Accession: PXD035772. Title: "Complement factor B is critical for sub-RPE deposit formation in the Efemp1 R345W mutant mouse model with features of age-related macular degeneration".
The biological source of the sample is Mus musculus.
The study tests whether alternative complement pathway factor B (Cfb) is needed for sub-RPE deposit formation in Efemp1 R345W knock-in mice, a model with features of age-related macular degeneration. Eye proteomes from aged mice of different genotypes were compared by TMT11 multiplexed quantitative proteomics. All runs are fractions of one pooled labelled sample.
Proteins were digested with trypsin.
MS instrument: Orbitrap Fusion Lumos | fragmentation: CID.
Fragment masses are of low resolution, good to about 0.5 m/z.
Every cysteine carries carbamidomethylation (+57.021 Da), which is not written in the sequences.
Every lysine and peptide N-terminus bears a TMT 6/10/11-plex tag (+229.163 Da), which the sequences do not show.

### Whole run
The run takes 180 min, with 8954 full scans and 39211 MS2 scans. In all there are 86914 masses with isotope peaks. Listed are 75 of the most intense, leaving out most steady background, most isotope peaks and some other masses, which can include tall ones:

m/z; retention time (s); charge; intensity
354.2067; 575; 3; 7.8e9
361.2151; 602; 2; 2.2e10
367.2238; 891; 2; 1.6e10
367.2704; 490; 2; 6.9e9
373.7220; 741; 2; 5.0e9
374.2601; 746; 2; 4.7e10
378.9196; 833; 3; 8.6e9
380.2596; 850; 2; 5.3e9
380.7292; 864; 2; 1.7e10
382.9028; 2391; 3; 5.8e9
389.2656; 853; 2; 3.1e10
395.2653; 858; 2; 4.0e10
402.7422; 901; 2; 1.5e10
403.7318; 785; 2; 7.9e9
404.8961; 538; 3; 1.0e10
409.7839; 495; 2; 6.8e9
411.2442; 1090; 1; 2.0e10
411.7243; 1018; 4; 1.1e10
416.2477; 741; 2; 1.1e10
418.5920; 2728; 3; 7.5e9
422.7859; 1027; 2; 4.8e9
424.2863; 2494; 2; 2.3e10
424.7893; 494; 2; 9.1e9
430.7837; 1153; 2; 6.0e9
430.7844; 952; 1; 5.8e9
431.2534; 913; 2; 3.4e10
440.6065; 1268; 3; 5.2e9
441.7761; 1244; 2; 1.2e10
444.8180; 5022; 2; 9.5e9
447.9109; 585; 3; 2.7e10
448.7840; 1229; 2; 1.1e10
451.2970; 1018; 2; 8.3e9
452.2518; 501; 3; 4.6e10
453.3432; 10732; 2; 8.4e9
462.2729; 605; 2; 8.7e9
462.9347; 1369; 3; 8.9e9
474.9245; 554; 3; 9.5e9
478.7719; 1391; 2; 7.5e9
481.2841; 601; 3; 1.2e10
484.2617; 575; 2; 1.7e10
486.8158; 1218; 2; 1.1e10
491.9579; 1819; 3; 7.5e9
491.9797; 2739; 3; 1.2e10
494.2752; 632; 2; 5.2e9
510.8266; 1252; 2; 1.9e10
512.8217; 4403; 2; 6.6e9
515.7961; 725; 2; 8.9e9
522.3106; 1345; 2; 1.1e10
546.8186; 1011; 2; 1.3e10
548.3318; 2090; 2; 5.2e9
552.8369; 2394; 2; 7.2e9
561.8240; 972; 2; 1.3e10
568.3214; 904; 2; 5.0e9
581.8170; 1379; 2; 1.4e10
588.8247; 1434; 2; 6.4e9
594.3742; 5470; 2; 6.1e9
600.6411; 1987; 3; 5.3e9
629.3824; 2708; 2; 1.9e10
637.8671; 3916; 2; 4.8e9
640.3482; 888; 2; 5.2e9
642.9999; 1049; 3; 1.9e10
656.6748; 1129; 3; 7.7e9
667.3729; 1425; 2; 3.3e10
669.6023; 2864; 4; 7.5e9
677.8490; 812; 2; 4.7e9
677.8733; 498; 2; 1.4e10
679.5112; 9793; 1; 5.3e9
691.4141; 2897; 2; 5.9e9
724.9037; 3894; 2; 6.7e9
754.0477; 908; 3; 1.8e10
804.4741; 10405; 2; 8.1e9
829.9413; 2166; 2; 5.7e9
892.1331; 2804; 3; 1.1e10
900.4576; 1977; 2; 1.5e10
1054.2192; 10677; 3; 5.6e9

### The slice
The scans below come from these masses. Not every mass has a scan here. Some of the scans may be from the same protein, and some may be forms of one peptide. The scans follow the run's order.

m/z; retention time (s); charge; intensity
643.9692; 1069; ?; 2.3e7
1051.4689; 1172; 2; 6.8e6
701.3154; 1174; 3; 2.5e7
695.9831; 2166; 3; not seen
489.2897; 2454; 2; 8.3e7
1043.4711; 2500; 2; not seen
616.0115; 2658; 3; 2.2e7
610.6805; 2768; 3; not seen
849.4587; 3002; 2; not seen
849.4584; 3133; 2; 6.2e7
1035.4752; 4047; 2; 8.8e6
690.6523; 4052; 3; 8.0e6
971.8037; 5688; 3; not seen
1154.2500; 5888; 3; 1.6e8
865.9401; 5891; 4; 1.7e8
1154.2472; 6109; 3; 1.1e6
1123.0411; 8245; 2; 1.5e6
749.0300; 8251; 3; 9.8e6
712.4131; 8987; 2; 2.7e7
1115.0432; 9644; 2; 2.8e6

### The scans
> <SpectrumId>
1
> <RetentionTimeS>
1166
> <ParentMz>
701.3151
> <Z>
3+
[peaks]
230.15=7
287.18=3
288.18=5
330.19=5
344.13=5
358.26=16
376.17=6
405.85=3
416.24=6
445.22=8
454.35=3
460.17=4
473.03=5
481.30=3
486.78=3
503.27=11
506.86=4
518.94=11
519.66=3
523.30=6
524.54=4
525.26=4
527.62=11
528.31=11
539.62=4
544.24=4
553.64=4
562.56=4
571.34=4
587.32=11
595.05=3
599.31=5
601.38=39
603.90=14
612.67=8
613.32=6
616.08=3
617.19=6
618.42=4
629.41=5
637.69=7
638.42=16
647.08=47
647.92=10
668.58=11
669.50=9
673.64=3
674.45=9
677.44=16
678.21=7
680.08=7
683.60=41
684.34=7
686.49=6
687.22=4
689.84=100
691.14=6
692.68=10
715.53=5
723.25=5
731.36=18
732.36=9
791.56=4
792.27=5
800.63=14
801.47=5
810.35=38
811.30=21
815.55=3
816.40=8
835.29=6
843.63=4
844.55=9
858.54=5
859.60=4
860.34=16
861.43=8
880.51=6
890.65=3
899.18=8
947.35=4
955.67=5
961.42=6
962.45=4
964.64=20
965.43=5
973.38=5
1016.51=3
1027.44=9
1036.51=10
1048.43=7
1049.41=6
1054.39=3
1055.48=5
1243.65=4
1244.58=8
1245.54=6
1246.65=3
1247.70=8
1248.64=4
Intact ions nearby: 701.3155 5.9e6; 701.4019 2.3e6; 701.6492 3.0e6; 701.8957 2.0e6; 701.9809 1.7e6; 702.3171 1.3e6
Suggested sequence: SGSM(ox)DSPM(ox)STENNSQLR
Chance of being right: 0.99
Protein: von Willebrand factor A domain-containing protein 5A (Vwa5a, Q99KC8)
Fragment matches:
288.18	y2+
416.24	y3+
481.30	y8++
503.27	y4+
518.94	b8-H2O++
527.62	b8++
599.31	y5-H2O+
612.67	b10-H2O++
617.19	y5+
647.08	y11++
677.44	b11-H2O++
689.84	y12++
723.25	b5+
731.36	y6+
732.36	y6+ M+1
800.63	b13++
810.35	b6+
811.30	b6+ M+1
860.34	y7+
861.43	y7+ M+1
961.42	y8+
962.45	y8+ M+1
964.64	b16++
1036.51	b8-H2O+
1048.43	y9+
1049.41	y9+ M+1
1054.39	b8+

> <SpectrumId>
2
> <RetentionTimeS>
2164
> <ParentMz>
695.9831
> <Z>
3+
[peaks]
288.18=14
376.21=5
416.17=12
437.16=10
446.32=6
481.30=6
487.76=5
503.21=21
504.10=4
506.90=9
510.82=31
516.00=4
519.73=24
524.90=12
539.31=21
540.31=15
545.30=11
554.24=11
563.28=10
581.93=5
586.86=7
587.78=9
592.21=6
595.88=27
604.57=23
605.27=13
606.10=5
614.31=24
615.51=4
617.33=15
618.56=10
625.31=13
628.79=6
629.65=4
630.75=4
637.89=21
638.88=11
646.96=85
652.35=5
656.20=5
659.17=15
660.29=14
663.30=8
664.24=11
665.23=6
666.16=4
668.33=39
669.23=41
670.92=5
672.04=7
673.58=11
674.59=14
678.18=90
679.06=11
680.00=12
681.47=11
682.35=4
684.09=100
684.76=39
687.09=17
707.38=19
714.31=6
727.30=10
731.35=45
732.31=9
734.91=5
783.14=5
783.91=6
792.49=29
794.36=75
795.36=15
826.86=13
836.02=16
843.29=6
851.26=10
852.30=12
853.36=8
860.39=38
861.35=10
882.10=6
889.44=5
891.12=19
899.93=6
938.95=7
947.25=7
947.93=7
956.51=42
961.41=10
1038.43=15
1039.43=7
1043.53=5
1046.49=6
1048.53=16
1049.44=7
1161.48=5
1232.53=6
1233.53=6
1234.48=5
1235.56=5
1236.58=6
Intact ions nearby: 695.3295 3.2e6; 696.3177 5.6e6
Against scan 1, the neutral mass is about 16.00 Da lighter. Recurring here: that scan's y4+, y5+, y6+, y7+, y8+, y8++, y9+ and y11++. Shifted by that mass, divided by the ion's charge: that scan's b5+ to 707.38, b6+ to 794.36, b8+ to 1038.43, b8++ to 519.73, b13++ to 792.49.
Suggested sequence: SGSMDSPM(ox)STENNSQLR
Chance of being right: 0.99
Protein: von Willebrand factor A domain-containing protein 5A (Vwa5a, Q99KC8)
Fragment matches:
288.18	y2+
416.17	y3+
481.30	y8++
503.21	y4+
504.10	y4+ M+1
510.82	b8-H2O++
519.73	b8++
524.90	y9++
554.24	b9-H2O++
563.28	b9++
592.21	b4+
617.33	y5+
646.96	y11++
669.23	b11-H2O++
678.18	b11++
707.38	b5+
714.31	y6-NH3+
731.35	y6+
732.31	y6+ M+1
792.49	b13++
794.36	b6+
795.36	b6+ M+1
826.86	b14-H2O++
836.02	b14++
860.39	y7+
861.35	y7+ M+1
899.93	b15++
956.51	b16++
961.41	y8+
1038.43	b8+
1039.43	b8+ M+1
1048.53	y9+
1049.44	y9+ M+1

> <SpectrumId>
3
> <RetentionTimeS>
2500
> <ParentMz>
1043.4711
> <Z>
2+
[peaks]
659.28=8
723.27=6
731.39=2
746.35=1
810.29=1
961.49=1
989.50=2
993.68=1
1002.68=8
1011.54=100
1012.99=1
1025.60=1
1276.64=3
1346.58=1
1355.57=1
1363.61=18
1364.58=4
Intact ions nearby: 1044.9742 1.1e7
Suggested sequence: SGSM(ox)DSPMSTENNSQLR
Chance of being right: 0.90
Protein: von Willebrand factor A domain-containing protein 5A (Vwa5a, Q99KC8)
Fragment matches:
723.27	b5+
731.39	y6+
1276.64	y11+
1355.57	b11+
1363.61	y12+
1364.58	y12+ M+1

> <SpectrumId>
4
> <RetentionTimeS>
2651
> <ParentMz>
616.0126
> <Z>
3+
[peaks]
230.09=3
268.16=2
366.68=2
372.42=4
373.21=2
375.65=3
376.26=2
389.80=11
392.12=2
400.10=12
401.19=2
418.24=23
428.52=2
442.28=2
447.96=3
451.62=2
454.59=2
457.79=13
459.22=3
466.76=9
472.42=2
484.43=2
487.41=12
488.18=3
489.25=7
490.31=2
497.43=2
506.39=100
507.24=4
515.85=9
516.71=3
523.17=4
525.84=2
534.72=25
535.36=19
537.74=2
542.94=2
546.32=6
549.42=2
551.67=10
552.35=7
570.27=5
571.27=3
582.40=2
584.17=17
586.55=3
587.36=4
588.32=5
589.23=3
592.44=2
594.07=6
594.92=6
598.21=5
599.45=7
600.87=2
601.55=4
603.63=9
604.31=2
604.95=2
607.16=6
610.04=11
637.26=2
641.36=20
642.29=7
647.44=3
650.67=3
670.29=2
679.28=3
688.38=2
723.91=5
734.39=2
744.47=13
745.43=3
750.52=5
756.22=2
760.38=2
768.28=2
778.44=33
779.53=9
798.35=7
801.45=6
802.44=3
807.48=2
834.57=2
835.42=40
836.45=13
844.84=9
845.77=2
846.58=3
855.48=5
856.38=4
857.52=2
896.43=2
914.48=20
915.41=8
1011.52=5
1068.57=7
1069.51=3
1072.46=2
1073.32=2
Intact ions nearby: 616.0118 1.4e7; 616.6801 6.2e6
Suggested sequence: GLP(ox)GAHGPP(ox)GPTGP(ox)K
Chance of being right: 0.70
Protein: Collagen alpha-2(VIII) chain (Col8a2, P25318), if the peptide is right
Fragment matches:
389.80	b6++
418.24	b7++
457.79	y7++ or b8-H2O++
466.76	b8++
489.25	y2+
490.31	y2+ M+1
506.39	y8++
534.72	y9++
546.32	y3+
551.67	b10++
570.27	b4+
571.27	b4+ M+1
603.63	y10++
610.04	precursor-H2O+++
641.36	b5+
642.29	b5+ M+1
647.44	y4+
723.91	y13++
744.47	y5+
745.43	y5+ M+1
760.38	b6-H2O+
778.44	b6+
779.53	b6+ M+1
801.45	y6+
802.44	y6+ M+1
835.42	b7+
836.45	b7+ M+1
914.48	y7+
915.41	y7+ M+1
1011.52	y8+
1068.57	y9+
1069.51	y9+ M+1

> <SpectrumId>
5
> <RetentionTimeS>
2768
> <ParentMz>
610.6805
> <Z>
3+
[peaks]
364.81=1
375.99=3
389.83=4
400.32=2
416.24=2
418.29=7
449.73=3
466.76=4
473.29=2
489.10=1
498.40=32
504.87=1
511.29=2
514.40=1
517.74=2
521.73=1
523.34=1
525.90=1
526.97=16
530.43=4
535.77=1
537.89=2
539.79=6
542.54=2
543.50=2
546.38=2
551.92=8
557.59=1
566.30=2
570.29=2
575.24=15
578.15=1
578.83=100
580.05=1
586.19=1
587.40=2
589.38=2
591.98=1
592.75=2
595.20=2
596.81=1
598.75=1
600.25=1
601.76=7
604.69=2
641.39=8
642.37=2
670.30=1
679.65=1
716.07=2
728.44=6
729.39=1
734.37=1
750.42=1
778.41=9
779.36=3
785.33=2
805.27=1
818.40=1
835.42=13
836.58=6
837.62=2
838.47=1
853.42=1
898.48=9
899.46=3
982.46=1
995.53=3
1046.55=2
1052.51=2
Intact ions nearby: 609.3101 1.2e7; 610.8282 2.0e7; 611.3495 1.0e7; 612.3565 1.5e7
Suggested sequence: GLP(ox)GAHGPP(ox)GPTGPK
Chance of being right: 0.70
Protein: Collagen alpha-2(VIII) chain (Col8a2, P25318), if the peptide is right
Fragment matches:
389.83	b6++
400.32	b2+
418.29	b7++
449.73	y7++
466.76	b8++
473.29	y2+
498.40	y8++
526.97	y9++
530.43	y3+
551.92	b10++
570.29	b4+
595.20	y10++
641.39	b5+
642.37	b5+ M+1
728.44	y5+
729.39	y5+ M+1
778.41	b6+
779.36	b6+ M+1
785.33	y6+
835.42	b7+
836.58	b7+ M+1
898.48	y7+
899.46	y7+ M+1
995.53	y8+
1052.51	y9+

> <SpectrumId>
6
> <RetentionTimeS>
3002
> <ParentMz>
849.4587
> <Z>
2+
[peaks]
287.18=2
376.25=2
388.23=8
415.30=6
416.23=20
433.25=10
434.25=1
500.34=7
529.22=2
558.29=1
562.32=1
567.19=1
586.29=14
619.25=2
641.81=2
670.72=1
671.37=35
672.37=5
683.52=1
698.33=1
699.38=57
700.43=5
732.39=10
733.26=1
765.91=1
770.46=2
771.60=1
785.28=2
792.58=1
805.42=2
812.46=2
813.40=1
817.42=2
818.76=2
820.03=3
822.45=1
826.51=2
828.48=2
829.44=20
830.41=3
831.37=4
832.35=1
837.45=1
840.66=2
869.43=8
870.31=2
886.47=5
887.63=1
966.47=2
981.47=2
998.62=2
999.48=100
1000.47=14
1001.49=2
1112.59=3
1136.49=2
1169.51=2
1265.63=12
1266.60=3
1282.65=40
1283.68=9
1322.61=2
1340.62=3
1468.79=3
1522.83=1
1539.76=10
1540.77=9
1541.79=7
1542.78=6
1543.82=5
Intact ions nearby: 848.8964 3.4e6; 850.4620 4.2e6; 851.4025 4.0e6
Suggested sequence: GEP(ox)GLP(ox)GPP(ox)GEGK
Chance of being right: 0.90
Protein: Collagen alpha-2(VIII) chain (Col8a2, P25318)
Fragment matches:
287.18	b1+
376.25	y1+
388.23	a2+
416.23	b2+
433.25	y2+
434.25	y2+ M+1
500.34	y8++
562.32	y3+
586.29	b4+
619.25	y4+
641.81	y11++
671.37	a5+
699.38	b5+
700.43	b5+ M+1
732.39	y5+
733.26	y5+ M+1
829.44	y6+
830.41	y6+ M+1
840.66	precursor-H2O++
869.43	b7+
870.31	b7+ M+1
886.47	y7+
887.63	y7+ M+1
966.47	b8+
981.47	y8-H2O+
999.48	y8+
1000.47	y8+ M+1
1112.59	y9+
1265.63	b11+
1266.60	b11+ M+1
1282.65	y11+
1283.68	y11+ M+1
1322.61	b12+

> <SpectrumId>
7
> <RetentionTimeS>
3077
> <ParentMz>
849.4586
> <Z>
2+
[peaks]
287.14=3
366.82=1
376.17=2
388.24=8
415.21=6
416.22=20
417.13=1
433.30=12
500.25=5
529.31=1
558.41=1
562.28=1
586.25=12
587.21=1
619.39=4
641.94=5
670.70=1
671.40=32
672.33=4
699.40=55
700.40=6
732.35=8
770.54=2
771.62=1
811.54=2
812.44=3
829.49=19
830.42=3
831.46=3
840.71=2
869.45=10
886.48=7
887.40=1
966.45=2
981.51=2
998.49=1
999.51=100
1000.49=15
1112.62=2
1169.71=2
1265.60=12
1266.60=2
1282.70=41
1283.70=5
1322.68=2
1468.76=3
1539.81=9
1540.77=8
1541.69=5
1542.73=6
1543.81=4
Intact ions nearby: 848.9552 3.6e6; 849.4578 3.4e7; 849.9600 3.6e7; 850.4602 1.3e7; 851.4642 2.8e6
Same precursor as scan 6. Shared peaks include that scan's y5+, y6+, y7+, y8+, y8++, y9+, y11+ and y11++.
Suggested sequence: GEP(ox)GLP(ox)GPP(ox)GEGK
Chance of being right: 0.90
Protein: Collagen alpha-2(VIII) chain (Col8a2, P25318)
Fragment matches:
287.14	b1+
376.17	y1+
388.24	a2+
416.22	b2+
417.13	b2+ M+1
433.30	y2+
500.25	y8++
529.31	b3+
562.28	y3+
586.25	b4+
587.21	b4+ M+1
619.39	y4+
641.94	y11++
671.40	a5+
699.40	b5+
700.40	b5+ M+1
732.35	y5+
811.54	y6-H2O+
829.49	y6+
830.42	y6+ M+1
869.45	b7+
886.48	y7+
887.40	y7+ M+1
966.45	b8+
981.51	y8-H2O+
999.51	y8+
1000.49	y8+ M+1
1112.62	y9+
1265.60	b11+
1266.60	b11+ M+1
1282.70	y11+
1283.70	y11+ M+1
1322.68	b12+

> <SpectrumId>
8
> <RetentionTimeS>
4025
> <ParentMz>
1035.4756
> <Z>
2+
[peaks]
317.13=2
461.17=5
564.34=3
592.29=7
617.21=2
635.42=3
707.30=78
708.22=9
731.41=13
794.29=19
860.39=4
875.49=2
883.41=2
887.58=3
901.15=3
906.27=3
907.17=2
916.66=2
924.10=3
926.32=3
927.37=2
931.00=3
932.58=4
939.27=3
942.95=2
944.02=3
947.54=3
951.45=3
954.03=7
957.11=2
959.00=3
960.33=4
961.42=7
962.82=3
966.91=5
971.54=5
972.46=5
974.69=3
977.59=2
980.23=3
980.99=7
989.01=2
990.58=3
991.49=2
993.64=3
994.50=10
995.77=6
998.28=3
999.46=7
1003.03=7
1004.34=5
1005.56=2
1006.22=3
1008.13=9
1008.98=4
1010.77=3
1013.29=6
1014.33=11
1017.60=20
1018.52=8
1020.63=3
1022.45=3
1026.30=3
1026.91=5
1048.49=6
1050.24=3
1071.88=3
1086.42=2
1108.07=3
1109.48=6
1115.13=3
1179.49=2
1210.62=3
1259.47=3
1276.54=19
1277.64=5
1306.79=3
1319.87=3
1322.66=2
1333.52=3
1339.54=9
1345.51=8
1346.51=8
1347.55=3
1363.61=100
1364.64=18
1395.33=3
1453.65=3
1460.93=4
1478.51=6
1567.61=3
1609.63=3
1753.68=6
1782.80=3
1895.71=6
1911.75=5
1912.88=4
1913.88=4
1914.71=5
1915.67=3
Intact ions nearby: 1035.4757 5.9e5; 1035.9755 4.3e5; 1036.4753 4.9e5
Against scan 2, the neutral mass is about 15.99 Da lighter. The peaks in common include scan 2's b4+, b5+, b6+, y5+, y6+, y7+, y8+ and y9+. Moved by the same mass: that scan's b8+ to 1022.45.
Suggested sequence: SGSMDSPMSTENNSQLR
Chance of being right: 0.99
Protein: von Willebrand factor A domain-containing protein 5A (Vwa5a, Q99KC8)
Fragment matches:
317.13	b1+
461.17	b3+
564.34	a4+
592.29	b4+
617.21	y5+
707.30	b5+
708.22	b5+ M+1
731.41	y6+
794.29	b6+
860.39	y7+
961.42	y8+
994.50	a8+
1004.34	b8-H2O+
1022.45	b8+
1048.49	y9+
1109.48	b9+
1179.49	y10+
1210.62	b10+
1276.54	y11+
1277.64	y11+ M+1
1339.54	b11+
1345.51	y12-H2O+
1346.51	y12-H2O+ M+1
1363.61	y12+
1364.64	y12+ M+1
1453.65	b12+
1567.61	b13+
1609.63	y14+
1753.68	y16+
1782.80	b15+
1895.71	b16+

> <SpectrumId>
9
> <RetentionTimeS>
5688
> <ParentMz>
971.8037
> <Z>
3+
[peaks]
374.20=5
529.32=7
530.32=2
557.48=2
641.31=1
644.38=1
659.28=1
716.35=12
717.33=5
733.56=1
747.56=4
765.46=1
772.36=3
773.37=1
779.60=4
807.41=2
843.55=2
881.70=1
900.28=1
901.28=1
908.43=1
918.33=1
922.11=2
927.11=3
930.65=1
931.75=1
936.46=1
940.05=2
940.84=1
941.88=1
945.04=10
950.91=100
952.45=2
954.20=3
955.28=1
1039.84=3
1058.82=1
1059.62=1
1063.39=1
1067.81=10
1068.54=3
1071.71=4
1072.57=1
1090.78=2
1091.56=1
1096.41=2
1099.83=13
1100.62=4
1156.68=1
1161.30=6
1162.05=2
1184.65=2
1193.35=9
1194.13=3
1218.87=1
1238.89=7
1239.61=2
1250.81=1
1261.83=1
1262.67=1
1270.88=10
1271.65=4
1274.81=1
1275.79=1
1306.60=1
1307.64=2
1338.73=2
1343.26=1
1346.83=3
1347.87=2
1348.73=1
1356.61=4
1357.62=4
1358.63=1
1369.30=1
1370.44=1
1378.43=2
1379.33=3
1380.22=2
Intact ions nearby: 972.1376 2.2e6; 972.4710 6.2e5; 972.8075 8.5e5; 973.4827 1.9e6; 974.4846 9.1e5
Suggested sequence: ALDNEAGGRPAM(ox)EPGNGSLDLGGDAAGR
Chance of being right: 0.90
Protein: Heterogeneous nuclear ribonucleoprotein U (Hnrnpu, Q8VEK3)
Fragment matches:
374.20	y4+
529.32	b3+
530.32	b3+ M+1
716.35	y8+
717.33	y8+ M+1
772.36	b5+
773.37	b5+ M+1
779.60	b13++
1071.71	y23++
1099.83	b20++
1193.35	y25++
1270.88	b24++
1356.61	y15+
1357.62	y15+ M+1

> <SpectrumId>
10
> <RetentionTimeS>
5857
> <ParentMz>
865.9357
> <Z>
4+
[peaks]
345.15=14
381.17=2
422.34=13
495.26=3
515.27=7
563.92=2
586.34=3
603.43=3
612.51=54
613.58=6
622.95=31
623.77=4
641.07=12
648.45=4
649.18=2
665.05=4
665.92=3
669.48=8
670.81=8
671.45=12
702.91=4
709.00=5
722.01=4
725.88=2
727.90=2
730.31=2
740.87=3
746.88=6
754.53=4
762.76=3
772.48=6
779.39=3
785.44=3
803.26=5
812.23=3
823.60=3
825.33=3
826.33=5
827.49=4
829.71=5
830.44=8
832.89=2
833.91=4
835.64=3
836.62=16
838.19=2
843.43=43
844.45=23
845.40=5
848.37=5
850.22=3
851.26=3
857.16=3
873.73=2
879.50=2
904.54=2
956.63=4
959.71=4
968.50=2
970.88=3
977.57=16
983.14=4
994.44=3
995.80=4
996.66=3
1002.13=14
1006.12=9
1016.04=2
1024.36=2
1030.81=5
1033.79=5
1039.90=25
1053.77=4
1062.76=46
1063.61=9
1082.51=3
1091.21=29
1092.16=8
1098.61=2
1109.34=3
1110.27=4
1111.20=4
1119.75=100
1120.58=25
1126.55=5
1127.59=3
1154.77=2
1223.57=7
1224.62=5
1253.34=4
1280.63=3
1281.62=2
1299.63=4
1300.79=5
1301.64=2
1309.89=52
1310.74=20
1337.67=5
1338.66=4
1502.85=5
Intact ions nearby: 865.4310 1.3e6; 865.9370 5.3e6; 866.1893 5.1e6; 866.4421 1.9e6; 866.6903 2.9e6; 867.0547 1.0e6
Suggested sequence: GEP(ox)GEDGKP(ox)GEQGPQGLGGPP(ox)GLP(ox)GSAGLP(ox)GR
Chance of being right: 0.65
Protein: Collagen alpha-2(VIII) chain (Col8a2, P25318), if the peptide is right
Fragment matches:
345.15	y3+
422.34	y9++
515.27	y5+
612.51	y13++
622.95	b8++
641.07	y14++
669.48	y15++
730.31	y8+
754.53	y17++
830.44	b6+
836.62	b12++
843.43	y9+
844.45	y9+ M+1
956.63	y10+
977.57	b15++
1006.12	b16++
1062.76	b17++
1091.21	b18++
1119.75	b19++
1126.55	y12+
1127.59	y12+ M+1
1223.57	y13+
1280.63	y14+
1281.62	y14+ M+1
1309.89	b23++
1337.67	y15+
1338.66	y15+ M+1

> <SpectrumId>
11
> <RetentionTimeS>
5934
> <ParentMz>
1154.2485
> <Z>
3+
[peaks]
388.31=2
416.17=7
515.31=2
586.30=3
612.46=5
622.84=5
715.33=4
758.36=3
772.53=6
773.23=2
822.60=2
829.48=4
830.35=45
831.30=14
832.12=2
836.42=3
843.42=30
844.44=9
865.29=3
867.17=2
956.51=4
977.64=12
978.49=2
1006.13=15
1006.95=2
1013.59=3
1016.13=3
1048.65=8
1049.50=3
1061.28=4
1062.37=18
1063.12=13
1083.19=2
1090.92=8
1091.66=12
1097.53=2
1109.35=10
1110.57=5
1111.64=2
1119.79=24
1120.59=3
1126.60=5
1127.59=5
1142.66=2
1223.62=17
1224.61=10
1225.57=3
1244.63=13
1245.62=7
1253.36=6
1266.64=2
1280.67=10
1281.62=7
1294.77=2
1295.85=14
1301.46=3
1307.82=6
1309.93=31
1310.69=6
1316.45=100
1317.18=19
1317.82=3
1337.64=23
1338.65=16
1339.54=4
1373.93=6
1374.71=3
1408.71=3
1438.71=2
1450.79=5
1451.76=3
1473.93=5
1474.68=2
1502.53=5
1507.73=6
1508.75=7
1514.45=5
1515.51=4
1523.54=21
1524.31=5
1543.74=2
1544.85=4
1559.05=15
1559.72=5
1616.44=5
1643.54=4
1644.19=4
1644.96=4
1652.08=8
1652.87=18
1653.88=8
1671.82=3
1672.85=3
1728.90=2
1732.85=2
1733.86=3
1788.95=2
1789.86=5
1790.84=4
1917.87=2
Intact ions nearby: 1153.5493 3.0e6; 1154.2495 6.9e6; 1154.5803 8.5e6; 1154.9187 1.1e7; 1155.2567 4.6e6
Suggested sequence: GEP(ox)GEDGKP(ox)GEQGPQGLGGPP(ox)GLP(ox)GSAGLP(ox)GR
Chance of being right: 0.70
Protein: Collagen alpha-2(VIII) chain (Col8a2, P25318), if the peptide is right
Fragment matches:
388.31	a2+
416.17	b2+
515.31	y5+
622.84	b8++
715.33	b5+
830.35	b6+
831.30	b6+ M+1
836.42	b12++
843.42	y9+
844.44	y9+ M+1
867.17	y19++
956.51	y10+
977.64	b15++
1006.13	b16++
1013.59	y11+
1062.37	b17++
1090.92	b18++
1109.35	y24++
1119.79	b19++
1126.60	y12+
1223.62	y13+
1244.63	b8+
1245.62	b8+ M+1
1280.67	y14+
1281.62	y14+ M+1
1309.93	b23++
1316.45	y26++
1337.64	y15+
1338.65	y15+ M+1
1373.93	y27++
1450.79	y16+
1451.76	y16+ M+1
1507.73	y17+
1508.75	y17+ M+1
1523.54	y30++
1543.74	b11+
1559.05	b29++
1671.82	b12+
1672.85	b12+ M+1
1728.90	b13+
1732.85	y19+
1789.86	y20+
1790.84	y20+ M+1
1917.87	y21+

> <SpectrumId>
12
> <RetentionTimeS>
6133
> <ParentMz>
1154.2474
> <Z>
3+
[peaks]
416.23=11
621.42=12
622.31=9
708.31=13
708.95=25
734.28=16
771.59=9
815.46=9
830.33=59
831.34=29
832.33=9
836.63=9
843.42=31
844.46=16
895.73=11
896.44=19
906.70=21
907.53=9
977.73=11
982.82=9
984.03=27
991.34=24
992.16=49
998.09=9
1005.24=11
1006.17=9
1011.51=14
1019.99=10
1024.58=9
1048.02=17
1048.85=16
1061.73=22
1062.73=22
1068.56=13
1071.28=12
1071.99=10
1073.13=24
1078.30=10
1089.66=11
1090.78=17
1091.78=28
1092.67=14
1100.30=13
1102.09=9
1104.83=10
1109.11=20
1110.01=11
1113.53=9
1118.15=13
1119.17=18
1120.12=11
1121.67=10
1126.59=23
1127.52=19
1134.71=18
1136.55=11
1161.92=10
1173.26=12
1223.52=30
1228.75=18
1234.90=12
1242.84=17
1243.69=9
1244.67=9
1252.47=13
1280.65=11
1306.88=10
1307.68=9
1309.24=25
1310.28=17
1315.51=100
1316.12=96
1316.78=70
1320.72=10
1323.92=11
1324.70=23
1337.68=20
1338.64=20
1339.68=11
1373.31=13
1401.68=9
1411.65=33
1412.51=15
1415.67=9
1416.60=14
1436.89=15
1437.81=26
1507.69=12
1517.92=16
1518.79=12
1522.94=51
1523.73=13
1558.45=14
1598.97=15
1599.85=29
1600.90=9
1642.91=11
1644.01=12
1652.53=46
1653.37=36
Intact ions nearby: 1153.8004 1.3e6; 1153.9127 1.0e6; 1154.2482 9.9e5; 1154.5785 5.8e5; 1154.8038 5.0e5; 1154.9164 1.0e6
Suggested sequence: GEP(ox)GEDGKP(ox)GEQGPQGLGGPP(ox)GLP(ox)GSAGLP(ox)GR
Chance of being right: 0.70
Protein: Collagen alpha-2(VIII) chain (Col8a2, P25318), if the peptide is right
Fragment matches:
416.23	b2+
830.33	b6+
831.34	b6+ M+1
836.63	b12++
843.42	y9+
844.46	y9+ M+1
895.73	y20++
977.73	b15++
1109.11	y24++
1126.59	y12+
1127.52	y12+ M+1
1223.52	y13+
1280.65	y14+
1316.12	y26++
1337.68	y15+
1338.64	y15+ M+1
1507.69	y17+
1522.94	y30++
1644.01	b31++

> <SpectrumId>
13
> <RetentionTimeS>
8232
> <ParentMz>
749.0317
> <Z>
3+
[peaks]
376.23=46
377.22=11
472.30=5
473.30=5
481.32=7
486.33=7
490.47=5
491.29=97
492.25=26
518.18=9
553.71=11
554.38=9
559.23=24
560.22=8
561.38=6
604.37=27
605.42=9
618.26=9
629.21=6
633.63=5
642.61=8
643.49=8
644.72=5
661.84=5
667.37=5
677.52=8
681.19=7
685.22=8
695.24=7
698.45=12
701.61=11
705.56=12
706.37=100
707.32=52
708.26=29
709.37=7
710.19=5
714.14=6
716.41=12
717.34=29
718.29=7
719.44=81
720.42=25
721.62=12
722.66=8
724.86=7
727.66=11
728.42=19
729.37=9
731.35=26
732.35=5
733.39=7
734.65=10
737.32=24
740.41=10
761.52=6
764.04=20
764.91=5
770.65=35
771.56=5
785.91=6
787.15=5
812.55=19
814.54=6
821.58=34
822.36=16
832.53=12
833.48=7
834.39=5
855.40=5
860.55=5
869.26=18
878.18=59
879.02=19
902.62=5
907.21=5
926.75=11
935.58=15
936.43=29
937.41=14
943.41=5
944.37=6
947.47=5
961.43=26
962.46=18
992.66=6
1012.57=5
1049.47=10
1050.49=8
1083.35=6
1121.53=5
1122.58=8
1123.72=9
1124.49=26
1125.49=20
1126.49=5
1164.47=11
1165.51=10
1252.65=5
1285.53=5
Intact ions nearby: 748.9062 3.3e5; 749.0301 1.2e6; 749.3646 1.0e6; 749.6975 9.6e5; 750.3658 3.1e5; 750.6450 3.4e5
Suggested sequence: DDVM(ox)PGTYCEIDLDK
Chance of being right: 0.99
Protein: Transmembrane 9 superfamily member 3 (Tm9sf3, Q9ET30)
Fragment matches:
376.23	y1+
377.22	y1+ M+1
491.29	y2+
492.25	y2+ M+1
553.71	b8-H2O++
559.23	b3+
560.22	b3+ M+1
604.37	y3+
605.42	y3+ M+1
698.45	b10-H2O++
706.37	b4+
719.44	y4+
720.42	y4+ M+1
764.04	b11++
770.65	y11++
812.55	b12-H2O++
814.54	y5-H2O+
821.58	b12++
832.53	y5+
833.48	y5+ M+1
878.18	b13++
935.58	b14++
961.43	b7+ or y6+
1121.53	y7+
1124.49	b8+
1125.49	b8+ M+1

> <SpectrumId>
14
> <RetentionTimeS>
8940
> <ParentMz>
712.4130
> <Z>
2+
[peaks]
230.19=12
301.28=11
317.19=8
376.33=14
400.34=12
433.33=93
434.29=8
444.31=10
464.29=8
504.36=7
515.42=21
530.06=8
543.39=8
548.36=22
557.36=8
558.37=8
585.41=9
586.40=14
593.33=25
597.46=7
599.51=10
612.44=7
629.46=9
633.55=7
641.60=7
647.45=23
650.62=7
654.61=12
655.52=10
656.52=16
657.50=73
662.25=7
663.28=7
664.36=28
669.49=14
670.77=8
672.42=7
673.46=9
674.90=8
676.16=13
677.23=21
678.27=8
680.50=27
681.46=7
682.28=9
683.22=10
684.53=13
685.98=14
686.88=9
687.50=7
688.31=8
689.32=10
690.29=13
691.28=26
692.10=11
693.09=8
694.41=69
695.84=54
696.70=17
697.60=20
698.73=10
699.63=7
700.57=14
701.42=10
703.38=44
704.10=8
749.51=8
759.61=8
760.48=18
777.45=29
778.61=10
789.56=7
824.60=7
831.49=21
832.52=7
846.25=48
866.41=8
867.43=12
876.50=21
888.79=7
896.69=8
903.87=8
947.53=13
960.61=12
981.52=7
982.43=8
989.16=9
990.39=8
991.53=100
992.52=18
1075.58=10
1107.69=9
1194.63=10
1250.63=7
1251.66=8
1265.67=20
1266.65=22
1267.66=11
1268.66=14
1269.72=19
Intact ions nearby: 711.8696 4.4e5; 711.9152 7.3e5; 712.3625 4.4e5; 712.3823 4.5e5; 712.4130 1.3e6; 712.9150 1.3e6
Suggested sequence: SFEALVDGK
Chance of being right: 0.99
Protein: von Willebrand factor A domain-containing protein 5A (Vwa5a, Q99KC8)
Fragment matches:
317.19	b1+
376.33	y1+
433.33	y2+
434.29	y2+ M+1
464.29	b2+
548.36	y3+
593.33	b3+
647.45	y4+
664.36	b4+
703.38	precursor-H2O++
749.51	a5+
760.48	y5+
777.45	b5+
778.61	b5+ M+1
831.49	y6+
832.52	y6+ M+1
876.50	b6+
960.61	y7+
991.53	b7+
992.52	b7+ M+1
1107.69	y8+

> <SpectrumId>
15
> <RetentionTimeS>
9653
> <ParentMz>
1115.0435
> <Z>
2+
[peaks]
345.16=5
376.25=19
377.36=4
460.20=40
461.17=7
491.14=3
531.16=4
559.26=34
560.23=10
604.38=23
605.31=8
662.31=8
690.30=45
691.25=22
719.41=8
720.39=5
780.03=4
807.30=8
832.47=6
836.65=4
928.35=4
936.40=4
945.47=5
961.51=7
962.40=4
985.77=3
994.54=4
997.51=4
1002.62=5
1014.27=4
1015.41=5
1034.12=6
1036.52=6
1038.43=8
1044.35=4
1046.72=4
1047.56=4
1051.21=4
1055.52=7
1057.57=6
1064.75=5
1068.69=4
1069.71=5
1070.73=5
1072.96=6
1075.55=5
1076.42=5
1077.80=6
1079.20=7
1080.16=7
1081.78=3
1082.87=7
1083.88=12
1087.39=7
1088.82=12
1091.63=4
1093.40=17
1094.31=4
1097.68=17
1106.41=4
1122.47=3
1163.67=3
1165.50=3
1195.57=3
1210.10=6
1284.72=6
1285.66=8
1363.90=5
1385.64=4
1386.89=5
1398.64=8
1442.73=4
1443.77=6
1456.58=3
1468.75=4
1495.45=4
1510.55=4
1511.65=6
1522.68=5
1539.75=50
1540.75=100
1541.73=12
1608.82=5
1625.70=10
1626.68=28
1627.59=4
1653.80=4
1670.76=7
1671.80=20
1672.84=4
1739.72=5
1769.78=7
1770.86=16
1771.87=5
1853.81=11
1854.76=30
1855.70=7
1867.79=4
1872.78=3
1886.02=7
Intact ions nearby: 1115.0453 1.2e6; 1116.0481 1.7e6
Compared with scan 13, this peptide measures about 16.00 Da lighter. The peaks in common include scan 13's b3+, y1+, y3+, y4+ and y5+. Moved by the same mass: scan 13's b4+ to 690.30.
Suggested sequence: DDVMPGTYCEIDLDK
Chance of being right: 0.99
Protein: Transmembrane 9 superfamily member 3 (Tm9sf3, Q9ET30)
Fragment matches:
345.16	b1+
376.25	y1+
377.36	y1+ M+1
460.20	b2+
461.17	b2+ M+1
559.26	b3+
560.23	b3+ M+1
604.38	y3+
605.31	y3+ M+1
662.31	a4+
690.30	b4+
691.25	b4+ M+1
719.41	y4+
832.47	y5+
945.47	b7+
961.51	y6+
962.40	y6+ M+1
1284.72	y8+
1385.64	y9+
1442.73	y10+
1522.68	y11-NH3+
1539.75	y11+
1625.70	b12+
1653.80	y12-NH3+
1670.76	y12+
1769.78	y13+
1853.81	b14+
1867.79	y14-NH3+

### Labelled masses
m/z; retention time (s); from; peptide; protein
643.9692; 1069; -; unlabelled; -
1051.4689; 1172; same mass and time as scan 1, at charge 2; SGSM(ox)DSPM(ox)STENNSQLR; Vwa5a
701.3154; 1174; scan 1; SGSM(ox)DSPM(ox)STENNSQLR; Vwa5a
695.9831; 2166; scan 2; SGSMDSPM(ox)STENNSQLR; Vwa5a
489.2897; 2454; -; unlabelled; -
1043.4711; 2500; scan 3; SGSM(ox)DSPMSTENNSQLR; Vwa5a
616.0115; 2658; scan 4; GLP(ox)GAHGPP(ox)GPTGP(ox)K (uncertain); Col8a2, if the peptide is right
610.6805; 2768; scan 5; GLP(ox)GAHGPP(ox)GPTGPK (uncertain); Col8a2, if the peptide is right
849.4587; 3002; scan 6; GEP(ox)GLP(ox)GPP(ox)GEGK; Col8a2
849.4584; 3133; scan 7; GEP(ox)GLP(ox)GPP(ox)GEGK; Col8a2
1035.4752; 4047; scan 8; SGSMDSPMSTENNSQLR; Vwa5a
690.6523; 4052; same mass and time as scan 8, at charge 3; SGSMDSPMSTENNSQLR; Vwa5a
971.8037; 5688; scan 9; ALDNEAGGRPAM(ox)EPGNGSLDLGGDAAGR; Hnrnpu
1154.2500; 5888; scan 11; GEP(ox)GEDGKP(ox)GEQGPQGLGGPP(ox)GLP(ox)GSAGLP(ox)GR (uncertain); Col8a2, if the peptide is right
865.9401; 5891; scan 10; GEP(ox)GEDGKP(ox)GEQGPQGLGGPP(ox)GLP(ox)GSAGLP(ox)GR (uncertain); Col8a2, if the peptide is right
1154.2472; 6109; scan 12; GEP(ox)GEDGKP(ox)GEQGPQGLGGPP(ox)GLP(ox)GSAGLP(ox)GR (uncertain); Col8a2, if the peptide is right
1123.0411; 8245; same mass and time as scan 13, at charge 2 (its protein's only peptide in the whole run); DDVM(ox)PGTYCEIDLDK; Tm9sf3 (rests on one peptide)
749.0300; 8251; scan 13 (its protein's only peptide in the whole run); DDVM(ox)PGTYCEIDLDK; Tm9sf3 (rests on one peptide)
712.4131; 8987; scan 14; SFEALVDGK; Vwa5a
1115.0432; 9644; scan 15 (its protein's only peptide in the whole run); DDVMPGTYCEIDLDK; Tm9sf3 (rests on one peptide)

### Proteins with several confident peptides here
- Scans 1, 2, 3, 8 and 14: 2 peptides of von Willebrand factor A domain-containing protein 5A (Vwa5a, Q99KC8). These scans cover residues 63-71 and 289-305 of its 793 residues.